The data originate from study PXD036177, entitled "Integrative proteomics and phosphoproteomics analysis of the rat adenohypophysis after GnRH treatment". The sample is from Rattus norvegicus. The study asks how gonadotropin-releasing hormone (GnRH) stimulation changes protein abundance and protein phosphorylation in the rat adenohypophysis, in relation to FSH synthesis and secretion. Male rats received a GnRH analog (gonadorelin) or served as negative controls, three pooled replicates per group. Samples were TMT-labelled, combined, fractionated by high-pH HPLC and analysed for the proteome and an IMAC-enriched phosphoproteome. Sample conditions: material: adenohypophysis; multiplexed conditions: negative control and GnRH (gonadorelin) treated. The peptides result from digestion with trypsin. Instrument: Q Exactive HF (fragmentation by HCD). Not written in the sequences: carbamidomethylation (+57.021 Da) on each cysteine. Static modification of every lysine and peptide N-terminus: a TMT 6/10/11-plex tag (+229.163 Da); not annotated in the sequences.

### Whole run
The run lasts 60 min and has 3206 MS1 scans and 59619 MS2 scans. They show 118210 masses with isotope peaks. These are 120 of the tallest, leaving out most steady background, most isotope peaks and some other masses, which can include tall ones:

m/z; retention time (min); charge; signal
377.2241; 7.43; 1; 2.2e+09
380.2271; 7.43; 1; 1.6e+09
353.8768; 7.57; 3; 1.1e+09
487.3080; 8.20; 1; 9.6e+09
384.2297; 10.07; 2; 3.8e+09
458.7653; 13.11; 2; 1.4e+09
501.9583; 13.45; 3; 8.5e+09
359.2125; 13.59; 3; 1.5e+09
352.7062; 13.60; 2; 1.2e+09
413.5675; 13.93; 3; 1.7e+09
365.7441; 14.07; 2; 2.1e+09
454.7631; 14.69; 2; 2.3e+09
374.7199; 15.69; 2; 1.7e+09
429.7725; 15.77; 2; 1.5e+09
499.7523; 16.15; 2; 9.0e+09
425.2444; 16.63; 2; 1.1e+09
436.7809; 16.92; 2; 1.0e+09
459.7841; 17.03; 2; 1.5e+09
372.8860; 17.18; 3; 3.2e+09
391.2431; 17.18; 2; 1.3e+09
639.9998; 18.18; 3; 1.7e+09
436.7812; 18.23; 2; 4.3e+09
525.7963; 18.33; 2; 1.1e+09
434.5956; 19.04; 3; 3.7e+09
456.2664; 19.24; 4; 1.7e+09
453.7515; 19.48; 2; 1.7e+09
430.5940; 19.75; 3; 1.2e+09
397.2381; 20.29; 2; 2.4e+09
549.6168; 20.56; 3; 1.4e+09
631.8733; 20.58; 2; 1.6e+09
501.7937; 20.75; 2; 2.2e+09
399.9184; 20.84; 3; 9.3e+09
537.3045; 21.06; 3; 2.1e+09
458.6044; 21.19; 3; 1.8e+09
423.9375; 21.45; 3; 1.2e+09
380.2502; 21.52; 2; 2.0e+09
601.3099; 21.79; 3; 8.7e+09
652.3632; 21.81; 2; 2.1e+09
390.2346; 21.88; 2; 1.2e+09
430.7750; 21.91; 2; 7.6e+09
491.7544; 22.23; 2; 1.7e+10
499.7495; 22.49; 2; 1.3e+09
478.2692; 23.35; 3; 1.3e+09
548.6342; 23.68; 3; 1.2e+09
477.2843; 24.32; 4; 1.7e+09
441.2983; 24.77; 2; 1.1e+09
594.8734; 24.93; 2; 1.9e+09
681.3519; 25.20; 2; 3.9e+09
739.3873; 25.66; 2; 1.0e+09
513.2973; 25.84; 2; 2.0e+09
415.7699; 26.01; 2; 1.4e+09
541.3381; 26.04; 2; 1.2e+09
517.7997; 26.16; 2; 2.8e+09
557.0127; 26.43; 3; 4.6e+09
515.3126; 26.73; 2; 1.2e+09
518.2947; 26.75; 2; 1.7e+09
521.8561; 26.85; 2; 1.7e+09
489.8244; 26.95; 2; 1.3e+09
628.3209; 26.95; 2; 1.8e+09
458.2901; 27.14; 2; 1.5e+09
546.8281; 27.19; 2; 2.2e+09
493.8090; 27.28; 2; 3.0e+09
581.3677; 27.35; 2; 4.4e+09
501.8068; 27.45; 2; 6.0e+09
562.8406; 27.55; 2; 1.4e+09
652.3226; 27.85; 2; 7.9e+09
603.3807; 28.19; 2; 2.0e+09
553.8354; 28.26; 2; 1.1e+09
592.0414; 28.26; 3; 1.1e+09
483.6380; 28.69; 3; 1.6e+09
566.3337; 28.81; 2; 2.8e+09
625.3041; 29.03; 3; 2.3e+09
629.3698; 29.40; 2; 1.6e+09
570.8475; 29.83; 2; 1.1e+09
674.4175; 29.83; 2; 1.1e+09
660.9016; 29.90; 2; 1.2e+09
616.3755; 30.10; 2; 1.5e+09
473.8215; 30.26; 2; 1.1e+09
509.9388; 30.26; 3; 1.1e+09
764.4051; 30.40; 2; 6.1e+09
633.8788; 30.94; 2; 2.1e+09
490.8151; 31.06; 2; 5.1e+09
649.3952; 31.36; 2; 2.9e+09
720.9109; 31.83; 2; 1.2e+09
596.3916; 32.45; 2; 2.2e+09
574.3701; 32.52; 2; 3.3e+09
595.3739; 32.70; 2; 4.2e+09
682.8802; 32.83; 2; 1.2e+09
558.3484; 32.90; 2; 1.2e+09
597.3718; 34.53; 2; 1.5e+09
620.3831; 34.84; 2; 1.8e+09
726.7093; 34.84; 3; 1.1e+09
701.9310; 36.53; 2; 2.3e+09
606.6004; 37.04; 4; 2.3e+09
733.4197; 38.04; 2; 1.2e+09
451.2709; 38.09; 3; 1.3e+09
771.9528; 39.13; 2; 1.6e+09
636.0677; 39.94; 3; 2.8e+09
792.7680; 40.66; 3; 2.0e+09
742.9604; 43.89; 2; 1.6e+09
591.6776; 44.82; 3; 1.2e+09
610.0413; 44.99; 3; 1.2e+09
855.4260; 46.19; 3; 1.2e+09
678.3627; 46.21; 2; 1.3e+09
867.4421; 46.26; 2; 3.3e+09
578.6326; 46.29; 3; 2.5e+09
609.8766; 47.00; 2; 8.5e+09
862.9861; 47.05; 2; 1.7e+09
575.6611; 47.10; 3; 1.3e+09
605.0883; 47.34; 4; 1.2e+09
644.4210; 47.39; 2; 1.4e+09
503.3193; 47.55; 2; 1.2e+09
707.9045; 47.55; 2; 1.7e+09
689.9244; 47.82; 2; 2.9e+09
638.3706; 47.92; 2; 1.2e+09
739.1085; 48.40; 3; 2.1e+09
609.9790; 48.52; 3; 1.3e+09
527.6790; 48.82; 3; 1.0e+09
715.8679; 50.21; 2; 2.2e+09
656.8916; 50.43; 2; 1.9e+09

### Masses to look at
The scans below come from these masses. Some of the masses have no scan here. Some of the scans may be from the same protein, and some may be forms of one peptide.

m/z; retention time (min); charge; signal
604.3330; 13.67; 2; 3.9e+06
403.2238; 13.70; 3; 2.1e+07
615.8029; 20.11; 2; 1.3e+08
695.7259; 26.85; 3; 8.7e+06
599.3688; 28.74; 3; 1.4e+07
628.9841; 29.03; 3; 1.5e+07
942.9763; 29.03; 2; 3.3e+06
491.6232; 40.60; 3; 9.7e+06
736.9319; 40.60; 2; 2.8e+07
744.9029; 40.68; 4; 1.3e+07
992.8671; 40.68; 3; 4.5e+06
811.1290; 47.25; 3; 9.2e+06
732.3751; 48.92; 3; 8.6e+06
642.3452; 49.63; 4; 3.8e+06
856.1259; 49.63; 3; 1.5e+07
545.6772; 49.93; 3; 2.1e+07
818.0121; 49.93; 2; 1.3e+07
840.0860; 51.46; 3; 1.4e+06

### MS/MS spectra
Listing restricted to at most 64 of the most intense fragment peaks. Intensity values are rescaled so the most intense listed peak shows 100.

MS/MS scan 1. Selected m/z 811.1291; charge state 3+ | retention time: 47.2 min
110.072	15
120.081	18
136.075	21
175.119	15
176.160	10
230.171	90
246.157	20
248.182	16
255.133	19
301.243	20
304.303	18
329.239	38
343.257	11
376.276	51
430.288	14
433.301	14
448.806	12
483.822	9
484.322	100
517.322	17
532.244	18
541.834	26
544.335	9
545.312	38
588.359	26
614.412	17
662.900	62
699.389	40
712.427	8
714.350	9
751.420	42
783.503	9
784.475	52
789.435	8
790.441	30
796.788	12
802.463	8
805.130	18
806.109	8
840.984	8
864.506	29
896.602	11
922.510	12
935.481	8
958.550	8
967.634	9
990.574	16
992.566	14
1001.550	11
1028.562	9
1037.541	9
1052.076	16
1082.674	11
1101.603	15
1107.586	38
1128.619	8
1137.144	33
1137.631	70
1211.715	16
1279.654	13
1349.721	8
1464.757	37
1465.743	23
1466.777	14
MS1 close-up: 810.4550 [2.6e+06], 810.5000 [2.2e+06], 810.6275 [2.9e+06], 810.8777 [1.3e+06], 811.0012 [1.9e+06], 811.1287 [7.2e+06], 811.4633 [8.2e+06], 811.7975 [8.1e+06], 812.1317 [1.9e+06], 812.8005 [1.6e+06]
Interpreted peaks:
136.075 Imm-Y
230.171 cleaved tag
301.243 a1
329.239 b1
376.276 y1
430.288 b2
448.806 y3^2
484.322 y4^2
517.322 b3
541.834 y5^2
588.359 b4
662.900 y7^2
751.420 b5
805.130 parent-H2O^3
840.984 y10^2
864.506 b6
896.602 y3
922.510 y11^2
967.634 y4
992.566 b7
1001.550 y13^2
1028.562 b14^2
1052.076 y14^2
1082.674 y5
1107.586 b8
1211.715 y6
1349.721 b10
1464.757 b11
Ranked matches:
1. VTSAYLQDIEDAYKK (0.99)
From: NADH dehydrogenase [ubiquinone] 1 alpha subcomplex subunit 10, mitochondrial (Ndufa10, Q561S0)

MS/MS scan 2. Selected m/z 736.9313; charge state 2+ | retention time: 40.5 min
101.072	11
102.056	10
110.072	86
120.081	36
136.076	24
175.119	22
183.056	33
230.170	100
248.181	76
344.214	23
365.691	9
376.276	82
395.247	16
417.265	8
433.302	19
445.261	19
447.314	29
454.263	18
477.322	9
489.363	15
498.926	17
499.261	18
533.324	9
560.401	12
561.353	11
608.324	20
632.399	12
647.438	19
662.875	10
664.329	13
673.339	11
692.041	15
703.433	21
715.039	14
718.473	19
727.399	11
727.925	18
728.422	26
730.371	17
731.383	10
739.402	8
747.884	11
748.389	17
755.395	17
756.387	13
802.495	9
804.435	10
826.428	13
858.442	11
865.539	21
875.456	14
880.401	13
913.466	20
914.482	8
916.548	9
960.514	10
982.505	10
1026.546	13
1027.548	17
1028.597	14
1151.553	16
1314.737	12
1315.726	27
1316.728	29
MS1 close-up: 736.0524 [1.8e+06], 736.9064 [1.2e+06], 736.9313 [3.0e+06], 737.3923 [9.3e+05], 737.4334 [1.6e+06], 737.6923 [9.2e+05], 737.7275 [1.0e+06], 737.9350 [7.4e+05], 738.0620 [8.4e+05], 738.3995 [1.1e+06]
Interpreted peaks:
120.081 Imm-F
136.076 Imm-Y
230.170 cleaved tag
344.214 b1
376.276 y1
417.265 a2
445.261 b2
447.314 y2
560.401 y3
608.324 b3
647.438 y4
718.473 y5
727.399 a4
727.925 parent-H2O^2
728.422 parent-NH3^2
755.395 b4
826.428 b5
865.539 y6
913.466 b6
1026.546 b7
1028.597 y7
Ranked matches:
1. NTYFASIAK (0.99)
From: Medium-chain specific acyl-CoA dehydrogenase, mitochondrial (Acadm, P08503)

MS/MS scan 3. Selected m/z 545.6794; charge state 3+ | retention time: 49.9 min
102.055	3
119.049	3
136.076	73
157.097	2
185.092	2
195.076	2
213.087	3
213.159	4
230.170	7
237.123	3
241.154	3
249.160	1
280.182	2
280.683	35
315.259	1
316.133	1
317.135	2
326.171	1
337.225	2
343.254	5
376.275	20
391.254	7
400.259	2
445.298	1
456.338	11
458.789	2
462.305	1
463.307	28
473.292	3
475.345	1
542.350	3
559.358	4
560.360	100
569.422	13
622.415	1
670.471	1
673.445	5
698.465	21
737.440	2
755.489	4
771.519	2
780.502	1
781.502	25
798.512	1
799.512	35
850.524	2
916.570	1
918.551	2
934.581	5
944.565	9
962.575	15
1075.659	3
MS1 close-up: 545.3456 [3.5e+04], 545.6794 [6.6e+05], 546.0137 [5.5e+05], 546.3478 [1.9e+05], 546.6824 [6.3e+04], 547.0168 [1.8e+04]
Interpreted peaks:
102.055 Imm-E
136.076 Imm-Y
157.097 int PS-CO
185.092 int PS
230.170 cleaved tag
280.683 y3^2
315.259 a1
337.225 y4^2
343.254 b1
376.275 y1
445.298 y2-H2O
456.338 b2
463.307 y2
542.350 y3-H2O
560.360 y3
569.422 b3
670.471 a4
673.445 y4
698.465 b4
771.519 a5
781.502 b5-H2O
799.512 b5
934.581 a6
944.565 b6-H2O
962.575 b6
1075.659 b7
Ranked matches:
1. LLLETYLPSK (0.99)
From: Nucleolar protein 56 (Nop56, F7FCF9)

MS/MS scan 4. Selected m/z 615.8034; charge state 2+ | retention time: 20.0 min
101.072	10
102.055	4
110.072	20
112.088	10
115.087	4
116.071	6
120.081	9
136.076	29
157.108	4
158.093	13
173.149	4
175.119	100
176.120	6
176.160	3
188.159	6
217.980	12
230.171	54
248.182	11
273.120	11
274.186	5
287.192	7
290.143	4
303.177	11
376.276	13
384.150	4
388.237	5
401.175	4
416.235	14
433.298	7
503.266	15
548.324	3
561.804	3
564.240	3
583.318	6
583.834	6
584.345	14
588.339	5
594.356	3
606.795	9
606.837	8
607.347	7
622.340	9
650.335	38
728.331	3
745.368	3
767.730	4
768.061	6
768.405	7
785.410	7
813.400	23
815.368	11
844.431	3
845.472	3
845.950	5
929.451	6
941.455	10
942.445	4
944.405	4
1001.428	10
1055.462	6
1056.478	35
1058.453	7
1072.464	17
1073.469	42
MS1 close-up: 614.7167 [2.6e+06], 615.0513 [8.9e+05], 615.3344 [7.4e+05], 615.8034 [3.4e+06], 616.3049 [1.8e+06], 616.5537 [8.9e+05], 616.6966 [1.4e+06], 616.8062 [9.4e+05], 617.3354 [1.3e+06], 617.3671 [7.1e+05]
Interpreted peaks:
101.072 Imm-Q
102.055 Imm-E
112.088 Imm-R-NH3
120.081 Imm-F
136.076 Imm-Y
157.108 y1-H2O
158.093 y1-NH3
175.119 y1
176.120 y1 M+1
230.171 cleaved tag
273.120 y2-NH3
287.192 b1
290.143 y2
388.237 a2
401.175 y3-NH3
416.235 b2
503.266 b3
564.240 y4-NH3
606.795 parent-H2O^2
622.340 a4
650.335 b4
728.331 y5
813.400 b5
815.368 y6
941.455 b6
944.405 y7
1056.478 b7
Ranked matches:
1. GESFYQDR (0.99)
From: Arginine--tRNA ligase, cytoplasmic (Rars1, P40329)

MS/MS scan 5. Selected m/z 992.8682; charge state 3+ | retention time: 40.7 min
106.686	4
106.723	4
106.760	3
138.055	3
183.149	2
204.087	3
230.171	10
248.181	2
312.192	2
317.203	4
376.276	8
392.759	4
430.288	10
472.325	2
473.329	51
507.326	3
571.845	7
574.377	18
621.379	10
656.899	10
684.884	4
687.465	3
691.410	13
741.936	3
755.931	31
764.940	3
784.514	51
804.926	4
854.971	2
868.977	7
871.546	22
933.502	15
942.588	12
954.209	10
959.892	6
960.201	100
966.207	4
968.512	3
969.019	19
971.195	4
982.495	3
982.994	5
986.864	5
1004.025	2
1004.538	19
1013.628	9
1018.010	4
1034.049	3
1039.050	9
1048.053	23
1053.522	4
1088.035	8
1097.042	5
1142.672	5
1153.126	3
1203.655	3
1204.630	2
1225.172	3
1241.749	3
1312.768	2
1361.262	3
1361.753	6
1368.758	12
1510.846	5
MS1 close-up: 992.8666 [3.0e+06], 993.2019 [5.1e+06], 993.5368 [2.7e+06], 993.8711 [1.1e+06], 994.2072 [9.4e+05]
Interpreted peaks:
230.171 cleaved tag
312.192 int PIT
317.203 b1
376.276 y1
392.759 y5^2
430.288 b2
473.329 y2
507.326 b5^2
571.845 b6^2
574.377 y3
621.379 b7^2
656.899 b8^2
684.884 y11^2
687.465 y4
691.410 b9-H3PO4^2
755.931 b10-H3PO4^2
784.514 y5
804.926 b10^2
868.977 b12-H3PO4^2
871.546 y6
933.502 b13-H3PO4^2
942.588 y7
960.201 parent-H3PO4^3
969.019 b14-H3PO4^2
982.495 b13^2
982.994 b13^2 M+1
986.864 parent-H2O^3
1004.538 b15-H3PO4^2
1018.010 b14^2
1048.053 b16-H3PO4^2
1053.522 b15^2
1088.035 b16-H2O^2
1097.042 b16^2
1142.672 b6
1153.126 b18-H3PO4^2
1203.655 b19-H3PO4^2
1225.172 y19-H3PO4^2
1241.749 b7
1368.758 y11
1510.846 b10-H3PO4
Ranked matches:
1. SLPKEEVAS(+79.97)EPEEAASPITPK (0.99)
From: Nucleolar protein 56 (Nop56, F7FCF9)

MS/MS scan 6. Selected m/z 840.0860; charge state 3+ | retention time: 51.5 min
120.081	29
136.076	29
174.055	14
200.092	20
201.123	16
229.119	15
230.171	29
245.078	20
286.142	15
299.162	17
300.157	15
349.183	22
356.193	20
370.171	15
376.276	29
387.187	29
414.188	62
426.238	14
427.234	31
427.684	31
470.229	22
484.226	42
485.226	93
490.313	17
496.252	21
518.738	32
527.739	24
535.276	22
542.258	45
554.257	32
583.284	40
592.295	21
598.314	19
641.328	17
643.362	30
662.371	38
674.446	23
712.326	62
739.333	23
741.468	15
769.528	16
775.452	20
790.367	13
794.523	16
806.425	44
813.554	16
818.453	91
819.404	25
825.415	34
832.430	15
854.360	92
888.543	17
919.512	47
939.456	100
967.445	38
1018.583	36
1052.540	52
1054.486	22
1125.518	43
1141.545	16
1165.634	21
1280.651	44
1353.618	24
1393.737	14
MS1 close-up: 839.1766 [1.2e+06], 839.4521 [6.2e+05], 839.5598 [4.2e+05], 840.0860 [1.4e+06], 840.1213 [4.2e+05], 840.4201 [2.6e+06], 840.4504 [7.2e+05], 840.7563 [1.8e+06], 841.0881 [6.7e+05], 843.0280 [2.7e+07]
Interpreted peaks:
120.081 Imm-F
230.171 cleaved tag
300.157 int AID
349.183 y3
387.187 int DISA
470.229 y8^2
496.252 y4
535.276 b3
583.284 y5
592.295 b4
712.326 y6
739.333 b5
790.367 b6-CH4SO
825.415 y7
854.360 b6
939.456 y8
967.445 b7
1052.540 y9
1054.486 b8
1125.518 b9
1165.634 y10
1280.651 y11
1353.618 b11
1393.737 y12
Ranked matches:
1. SSMGM(+15.99)DISAIDLINIESFSSR (0.99)
From: Nucleolar protein 56 (Nop56, F7FCF9)

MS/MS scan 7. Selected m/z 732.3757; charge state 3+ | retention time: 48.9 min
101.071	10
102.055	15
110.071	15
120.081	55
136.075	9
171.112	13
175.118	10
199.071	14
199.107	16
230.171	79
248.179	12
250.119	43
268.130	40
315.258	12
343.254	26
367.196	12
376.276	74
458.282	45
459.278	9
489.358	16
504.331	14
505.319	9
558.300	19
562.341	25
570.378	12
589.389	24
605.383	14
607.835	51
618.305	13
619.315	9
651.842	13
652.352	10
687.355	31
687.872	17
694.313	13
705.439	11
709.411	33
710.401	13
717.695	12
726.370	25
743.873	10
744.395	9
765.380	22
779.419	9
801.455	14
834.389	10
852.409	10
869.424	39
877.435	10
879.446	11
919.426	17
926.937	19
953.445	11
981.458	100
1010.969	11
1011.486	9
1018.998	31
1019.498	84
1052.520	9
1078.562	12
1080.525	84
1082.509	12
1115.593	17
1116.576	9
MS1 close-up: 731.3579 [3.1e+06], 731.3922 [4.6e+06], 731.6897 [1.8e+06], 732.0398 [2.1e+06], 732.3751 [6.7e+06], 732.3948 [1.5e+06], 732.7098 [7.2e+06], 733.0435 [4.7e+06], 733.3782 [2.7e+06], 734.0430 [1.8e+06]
Interpreted peaks: no ion series assigned
Ranked matches: not identified

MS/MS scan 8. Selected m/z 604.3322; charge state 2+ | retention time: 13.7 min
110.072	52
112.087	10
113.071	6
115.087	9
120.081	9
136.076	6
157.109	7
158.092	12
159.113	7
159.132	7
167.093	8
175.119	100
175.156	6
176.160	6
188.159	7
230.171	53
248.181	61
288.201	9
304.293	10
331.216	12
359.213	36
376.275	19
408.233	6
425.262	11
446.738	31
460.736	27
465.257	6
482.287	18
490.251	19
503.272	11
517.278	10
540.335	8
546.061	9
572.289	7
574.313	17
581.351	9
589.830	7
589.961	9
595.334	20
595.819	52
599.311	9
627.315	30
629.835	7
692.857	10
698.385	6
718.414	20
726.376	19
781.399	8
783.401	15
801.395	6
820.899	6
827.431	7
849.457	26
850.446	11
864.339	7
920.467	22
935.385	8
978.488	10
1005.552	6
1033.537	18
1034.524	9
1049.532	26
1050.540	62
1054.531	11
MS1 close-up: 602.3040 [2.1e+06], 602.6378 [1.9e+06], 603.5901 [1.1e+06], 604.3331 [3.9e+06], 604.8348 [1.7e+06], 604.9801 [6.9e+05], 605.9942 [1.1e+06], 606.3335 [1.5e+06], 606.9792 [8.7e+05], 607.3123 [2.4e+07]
Interpreted peaks:
110.072 Imm-H
112.087 Imm-R-NH3
157.109 y1-H2O
158.092 y1-NH3
175.119 y1
230.171 cleaved tag
288.201 y2
331.216 a1
359.213 b1
408.233 y3-NH3
425.262 y3
460.736 b6^2
465.257 y4-NH3
482.287 y4
490.251 b2
517.278 b7^2
581.351 y5
595.334 parent-H2O^2
595.819 parent-NH3^2
599.311 a3
627.315 b3
698.385 a4
718.414 y6
726.376 b4
783.401 b5
849.457 y7
920.467 b6
1005.552 a7
1033.537 b7
Ranked matches:
1. EMHVGHLR (0.99)
From: Arginine--tRNA ligase, cytoplasmic (Rars1, P40329)

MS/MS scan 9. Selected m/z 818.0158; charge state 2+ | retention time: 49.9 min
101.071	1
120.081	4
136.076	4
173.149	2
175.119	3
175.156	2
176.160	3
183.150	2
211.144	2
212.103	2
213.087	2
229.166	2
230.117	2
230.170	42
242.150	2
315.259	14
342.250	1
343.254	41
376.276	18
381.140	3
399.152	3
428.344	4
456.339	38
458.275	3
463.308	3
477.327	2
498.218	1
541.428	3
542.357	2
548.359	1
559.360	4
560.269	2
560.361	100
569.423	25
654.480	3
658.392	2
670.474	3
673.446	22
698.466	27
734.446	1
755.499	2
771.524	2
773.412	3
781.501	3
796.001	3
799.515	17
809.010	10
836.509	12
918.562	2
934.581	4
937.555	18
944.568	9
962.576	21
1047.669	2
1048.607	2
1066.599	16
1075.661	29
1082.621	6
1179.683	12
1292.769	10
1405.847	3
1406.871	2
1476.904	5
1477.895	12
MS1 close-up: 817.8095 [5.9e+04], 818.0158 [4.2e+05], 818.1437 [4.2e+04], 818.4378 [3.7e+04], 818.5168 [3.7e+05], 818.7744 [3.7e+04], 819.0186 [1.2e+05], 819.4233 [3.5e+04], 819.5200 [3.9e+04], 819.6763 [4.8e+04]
The same neutral mass as scan 3, at another charge and at about the same time. Shared peaks include that scan's b4, b5, b6, b7, y1, y2, y3 and y4.
Interpreted peaks:
136.076 Imm-Y
183.150 int LP-CO
211.144 int LP
230.170 cleaved tag
315.259 a1
343.254 b1
376.276 y1
428.344 a2
456.339 b2
463.308 y2
541.428 a3
560.361 y3
569.423 b3
670.474 a4
673.446 y4
698.466 b4
781.501 b5-H2O
799.515 b5
809.010 parent-H2O^2
836.509 y5
934.581 a6
937.555 y6
944.568 b6-H2O
962.576 b6
1047.669 a7
1066.599 y7
1075.661 b7
1179.683 y8
1292.769 y9
Ranked matches:
1. LLLETYLPSK (0.99)
From: Nucleolar protein 56 (Nop56, F7FCF9)

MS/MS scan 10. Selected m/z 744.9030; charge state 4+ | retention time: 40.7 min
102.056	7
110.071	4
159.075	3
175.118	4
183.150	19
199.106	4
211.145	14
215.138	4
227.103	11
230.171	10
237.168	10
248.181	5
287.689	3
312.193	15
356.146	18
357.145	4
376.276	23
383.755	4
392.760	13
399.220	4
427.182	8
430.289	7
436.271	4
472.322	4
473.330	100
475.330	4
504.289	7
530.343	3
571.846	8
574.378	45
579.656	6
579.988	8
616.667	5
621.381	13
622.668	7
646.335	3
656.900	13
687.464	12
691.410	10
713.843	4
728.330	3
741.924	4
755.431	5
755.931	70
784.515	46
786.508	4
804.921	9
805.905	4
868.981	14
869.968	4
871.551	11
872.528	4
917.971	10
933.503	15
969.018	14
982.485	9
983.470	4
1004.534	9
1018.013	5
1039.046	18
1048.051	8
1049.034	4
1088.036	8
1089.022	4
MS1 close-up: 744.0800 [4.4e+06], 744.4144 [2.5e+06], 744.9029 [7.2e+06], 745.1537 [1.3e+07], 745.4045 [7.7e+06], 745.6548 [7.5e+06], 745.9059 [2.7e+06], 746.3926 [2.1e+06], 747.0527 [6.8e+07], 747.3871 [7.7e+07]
Same neutral mass as scan 5, at another charge and at about the same time. The peaks in common include that scan's b14^2, y1, y2, y3, y4, y5, y5^2 and y6.
Interpreted peaks:
102.056 Imm-E
159.075 int AS
183.150 int LP-CO
199.106 int TP
211.145 int LP
215.138 int IT
227.103 int EP
230.171 cleaved tag
237.168 y2^2
287.689 y3^2
312.193 int PIT
356.146 int EPE
376.276 y1
383.755 y5-H2O^2
392.760 y5^2
427.182 int PEEA
430.289 b2
436.271 y6^2
473.330 y2
571.846 b6^2
574.378 y3
621.381 b7^2
656.900 b8^2
687.464 y4
691.410 b9-H3PO4^2
755.931 b10-H3PO4^2
784.515 y5
804.921 b10^2
868.981 b12-H3PO4^2
871.551 y6
917.971 b12^2
933.503 b13-H3PO4^2
969.018 b14-H3PO4^2
982.485 b13^2
1004.534 b15-H3PO4^2
1018.013 b14^2
1048.051 b16-H3PO4^2
1088.036 b16-H2O^2
Ranked matches:
1. SLPKEEVAS(+79.97)EPEEAASPITPK (0.85)
From: Nucleolar protein 56 (Nop56, F7FCF9)

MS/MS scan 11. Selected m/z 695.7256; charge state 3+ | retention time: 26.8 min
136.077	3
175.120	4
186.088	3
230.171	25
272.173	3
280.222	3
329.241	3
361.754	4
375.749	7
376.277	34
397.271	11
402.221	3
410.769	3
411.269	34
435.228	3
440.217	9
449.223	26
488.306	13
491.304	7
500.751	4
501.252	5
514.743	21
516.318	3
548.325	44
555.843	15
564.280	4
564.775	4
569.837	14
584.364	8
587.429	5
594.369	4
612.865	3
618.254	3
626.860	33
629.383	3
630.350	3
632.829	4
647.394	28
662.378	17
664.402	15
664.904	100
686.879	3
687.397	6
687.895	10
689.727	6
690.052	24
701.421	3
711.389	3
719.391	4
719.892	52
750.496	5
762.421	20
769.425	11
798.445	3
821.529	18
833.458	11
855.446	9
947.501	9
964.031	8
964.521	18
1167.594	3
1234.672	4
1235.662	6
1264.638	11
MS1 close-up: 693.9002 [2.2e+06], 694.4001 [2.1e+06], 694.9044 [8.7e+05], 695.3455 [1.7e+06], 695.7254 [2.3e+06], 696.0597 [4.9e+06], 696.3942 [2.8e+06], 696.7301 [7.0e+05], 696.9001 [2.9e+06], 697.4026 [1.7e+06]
Interpreted peaks:
136.077 Imm-Y
186.088 int NA
230.171 cleaved tag
375.749 b2^2
376.277 y1
411.269 b3^2
488.306 b5^2
491.304 y2
548.325 y3
569.837 b6^2
587.429 b1
618.254 int PGYNAD
626.860 b7^2
629.383 y4-H2O
632.829 y10^2
647.394 y4
662.378 b8^2
689.727 parent-H2O^3
690.052 parent-NH3^3
719.892 b9^2
750.496 b2
762.421 y5
769.425 b10^2
821.529 b3
833.458 y6
855.446 b12^2
947.501 y7
1167.594 y9
1264.638 y10
Ranked matches:
1. KYAPGYNADVGDK (0.99)
From: NADH dehydrogenase [ubiquinone] 1 alpha subcomplex subunit 10, mitochondrial (Ndufa10, Q561S0)

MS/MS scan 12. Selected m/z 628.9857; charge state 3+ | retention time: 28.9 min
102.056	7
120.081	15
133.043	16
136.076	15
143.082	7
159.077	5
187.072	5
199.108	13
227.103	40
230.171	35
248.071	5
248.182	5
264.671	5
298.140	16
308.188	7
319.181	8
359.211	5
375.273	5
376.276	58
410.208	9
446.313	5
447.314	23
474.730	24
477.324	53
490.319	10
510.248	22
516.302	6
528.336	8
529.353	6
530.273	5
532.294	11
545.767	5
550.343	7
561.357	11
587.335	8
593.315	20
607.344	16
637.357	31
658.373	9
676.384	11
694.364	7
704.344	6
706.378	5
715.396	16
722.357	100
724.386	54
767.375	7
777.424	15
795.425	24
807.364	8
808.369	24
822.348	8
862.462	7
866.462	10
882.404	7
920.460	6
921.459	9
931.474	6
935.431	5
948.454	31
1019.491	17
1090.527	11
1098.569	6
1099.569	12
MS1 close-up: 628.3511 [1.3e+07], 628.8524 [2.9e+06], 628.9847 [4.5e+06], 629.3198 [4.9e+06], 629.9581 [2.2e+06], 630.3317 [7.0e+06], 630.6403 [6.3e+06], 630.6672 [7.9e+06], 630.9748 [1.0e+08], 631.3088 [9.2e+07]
Interpreted peaks:
102.056 Imm-E
120.081 Imm-F
133.043 Imm-C(cam)
143.082 int AA
159.077 int AS
199.108 int EP-CO
227.103 int EP
230.171 cleaved tag
248.071 int SC
298.140 int PEA
319.181 y3^2
376.276 y1
477.324 y2
593.315 b3
637.357 y3
694.364 a4
704.344 b4-H2O
706.378 y4-H2O
722.357 b4
724.386 y4
795.425 y5
866.462 y6
920.460 a6
948.454 b6
1019.491 b7
1090.527 b8
Ranked matches:
1. FSEEPEAAASCTK (0.99)
From: Nucleolar protein 56 (Nop56, F7FCF9)

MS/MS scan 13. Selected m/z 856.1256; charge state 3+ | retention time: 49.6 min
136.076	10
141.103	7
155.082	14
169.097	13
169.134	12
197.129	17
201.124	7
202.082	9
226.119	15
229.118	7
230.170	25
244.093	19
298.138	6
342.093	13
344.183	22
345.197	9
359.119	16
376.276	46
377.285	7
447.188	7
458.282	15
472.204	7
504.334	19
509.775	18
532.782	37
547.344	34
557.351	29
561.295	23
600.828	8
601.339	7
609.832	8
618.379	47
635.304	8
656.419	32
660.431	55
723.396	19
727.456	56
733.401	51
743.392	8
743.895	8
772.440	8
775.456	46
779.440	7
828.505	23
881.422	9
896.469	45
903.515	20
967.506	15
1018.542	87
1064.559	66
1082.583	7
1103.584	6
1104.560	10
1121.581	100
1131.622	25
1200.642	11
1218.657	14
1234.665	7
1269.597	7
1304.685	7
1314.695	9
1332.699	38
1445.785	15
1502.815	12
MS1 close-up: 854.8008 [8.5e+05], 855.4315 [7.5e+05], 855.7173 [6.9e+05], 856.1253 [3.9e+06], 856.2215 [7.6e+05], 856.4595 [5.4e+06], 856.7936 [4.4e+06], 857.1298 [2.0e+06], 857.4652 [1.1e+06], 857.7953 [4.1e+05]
Interpreted peaks:
136.076 Imm-Y
141.103 int PA-CO
155.082 int GP
169.097 int PA
201.124 int LS
202.082 int SN
226.119 int GPA
229.118 int LD
230.170 cleaved tag
244.093 int DQ
359.119 int DQD
376.276 y1
447.188 int PAYD
472.204 int LDQD
504.334 y2
532.782 y7^2
547.344 b3
561.295 y8^2
618.379 y3
660.431 b4
733.401 y4
775.456 b5
896.469 y5
903.515 b6
967.506 y6
1018.542 b7
1064.559 y7
1104.560 y8-NH3
1121.581 y8
1131.622 b8
1200.642 b9-H2O
1218.657 b9
1234.665 y9
1314.695 b10-H2O
1332.699 b10
1445.785 b11
1502.815 b12
Ranked matches:
1. FGLLDQDLSNIGPAYDNQK (0.99)
From: ASH2 like histone lysine methyltransferase complex subunit (Ash2l, A0A0G2JT90)

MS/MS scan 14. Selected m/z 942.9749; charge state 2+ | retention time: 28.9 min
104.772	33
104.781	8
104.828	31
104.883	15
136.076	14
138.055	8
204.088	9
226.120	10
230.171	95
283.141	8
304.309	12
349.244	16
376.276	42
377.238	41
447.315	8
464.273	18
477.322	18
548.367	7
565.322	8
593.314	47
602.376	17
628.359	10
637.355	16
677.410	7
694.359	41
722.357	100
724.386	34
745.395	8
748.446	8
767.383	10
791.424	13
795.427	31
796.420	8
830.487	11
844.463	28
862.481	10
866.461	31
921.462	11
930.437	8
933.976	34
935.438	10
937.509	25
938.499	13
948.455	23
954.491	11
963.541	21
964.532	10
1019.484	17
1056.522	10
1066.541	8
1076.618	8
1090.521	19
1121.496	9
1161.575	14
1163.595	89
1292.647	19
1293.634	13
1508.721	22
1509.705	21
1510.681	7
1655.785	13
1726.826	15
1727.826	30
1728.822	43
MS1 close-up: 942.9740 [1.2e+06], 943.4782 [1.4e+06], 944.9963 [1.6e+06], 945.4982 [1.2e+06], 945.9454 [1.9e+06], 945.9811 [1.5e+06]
Same neutral mass as scan 12, at another charge and at about the same time. Recurring here: scan 12's b7, b8, y1, y2, y3, y4, y5 and y6.
Interpreted peaks:
230.171 cleaved tag
349.244 a1
376.276 y1
377.238 b1
464.273 b2
477.322 y2
565.322 a3
593.314 b3
637.355 y3
694.359 a4
722.357 b4
724.386 y4
795.427 y5
866.461 y6
930.437 b6-H2O
933.976 parent-H2O^2
937.509 y7
948.455 b6
1019.484 b7
1066.541 y8
1090.521 b8
1161.575 b9
1163.595 y9
1292.647 y10
1508.721 y12
Ranked matches:
1. FSEEPEAAASCTK (0.99)
From: Nucleolar protein 56 (Nop56, F7FCF9)

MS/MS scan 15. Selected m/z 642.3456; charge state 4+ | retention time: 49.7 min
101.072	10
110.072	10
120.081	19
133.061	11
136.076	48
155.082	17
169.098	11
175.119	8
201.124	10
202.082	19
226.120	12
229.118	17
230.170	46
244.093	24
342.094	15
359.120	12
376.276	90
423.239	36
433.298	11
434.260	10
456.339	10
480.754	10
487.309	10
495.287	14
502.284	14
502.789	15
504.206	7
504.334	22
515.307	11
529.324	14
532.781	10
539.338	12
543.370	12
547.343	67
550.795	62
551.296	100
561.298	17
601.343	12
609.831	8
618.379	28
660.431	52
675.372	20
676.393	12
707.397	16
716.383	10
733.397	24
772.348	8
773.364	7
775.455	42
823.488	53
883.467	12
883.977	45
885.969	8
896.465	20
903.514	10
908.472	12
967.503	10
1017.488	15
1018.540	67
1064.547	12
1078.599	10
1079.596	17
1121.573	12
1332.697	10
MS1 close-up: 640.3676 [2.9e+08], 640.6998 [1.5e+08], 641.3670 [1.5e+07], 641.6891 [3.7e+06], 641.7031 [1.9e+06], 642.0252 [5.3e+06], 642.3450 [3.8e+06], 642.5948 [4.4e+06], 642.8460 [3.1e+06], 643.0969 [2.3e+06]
Same neutral mass as scan 13, at another charge and at about the same time. Recurring here: scan 13's y3, y4, y5, y6, y7, y7^2, y8 and y8^2.
Interpreted peaks:
101.072 Imm-Q
120.081 Imm-F
136.076 Imm-Y
155.082 int GP
169.098 int PA
201.124 int LS
202.082 int SN
226.120 int GPA
229.118 int LD
230.170 cleaved tag
244.093 int DQ
359.120 int DQD
376.276 y1
434.260 b2
487.309 y2-NH3
504.334 y2
532.781 y7^2
547.343 b3
561.298 y8^2
618.379 y3
660.431 b4
716.383 y4-NH3
733.397 y4
775.455 b5
896.465 y5
903.514 b6
967.503 y6
1018.540 b7
1064.547 y7
1121.573 y8
1332.697 b10
Ranked matches:
1. FGLLDQDLSNIGPAYDNQK (0.99)
From: ASH2 like histone lysine methyltransferase complex subunit (Ash2l, A0A0G2JT90)

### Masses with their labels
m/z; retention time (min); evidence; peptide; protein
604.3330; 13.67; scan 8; EMHVGHLR; Rars1
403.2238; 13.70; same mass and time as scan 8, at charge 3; EMHVGHLR; Rars1
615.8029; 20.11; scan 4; GESFYQDR; Rars1
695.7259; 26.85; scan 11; KYAPGYNADVGDK; Ndufa10
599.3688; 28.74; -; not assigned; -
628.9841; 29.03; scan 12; FSEEPEAAASCTK; Nop56
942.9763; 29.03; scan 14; FSEEPEAAASCTK; Nop56
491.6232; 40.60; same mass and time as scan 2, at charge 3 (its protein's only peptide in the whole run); NTYFASIAK; Acadm (rests on one peptide)
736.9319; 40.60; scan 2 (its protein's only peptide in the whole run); NTYFASIAK; Acadm (rests on one peptide)
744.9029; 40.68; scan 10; SLPKEEVAS(+79.97)EPEEAASPITPK; Nop56
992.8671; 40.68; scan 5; SLPKEEVAS(+79.97)EPEEAASPITPK; Nop56
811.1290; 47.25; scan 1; VTSAYLQDIEDAYKK; Ndufa10
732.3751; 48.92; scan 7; not assigned; -
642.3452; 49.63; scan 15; FGLLDQDLSNIGPAYDNQK; Ash2l
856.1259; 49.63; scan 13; FGLLDQDLSNIGPAYDNQK; Ash2l
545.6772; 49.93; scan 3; LLLETYLPSK; Nop56
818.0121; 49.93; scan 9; LLLETYLPSK; Nop56
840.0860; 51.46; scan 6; SSMGM(+15.99)DISAIDLINIESFSSR; Nop56

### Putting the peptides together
- Scans 1 and 11: 2 peptides of NADH dehydrogenase [ubiquinone] 1 alpha subcomplex subunit 10, mitochondrial (Ndufa10, Q561S0). These scans cover residues 229-243 and 338-350 of its 355 residues.
- Scans 3, 5, 6, 9, 10, 12 and 14: 4 peptides of Nucleolar protein 56 (Nop56, F7FCF9). These scans cover residues 78-87, 250-270, 535-555 and 560-572 of its 588 residues.
- Scans 4 and 8: 2 peptides of Arginine--tRNA ligase, cytoplasmic (Rars1, P40329). These scans cover residues 206-213 and 334-341 of its 660 residues.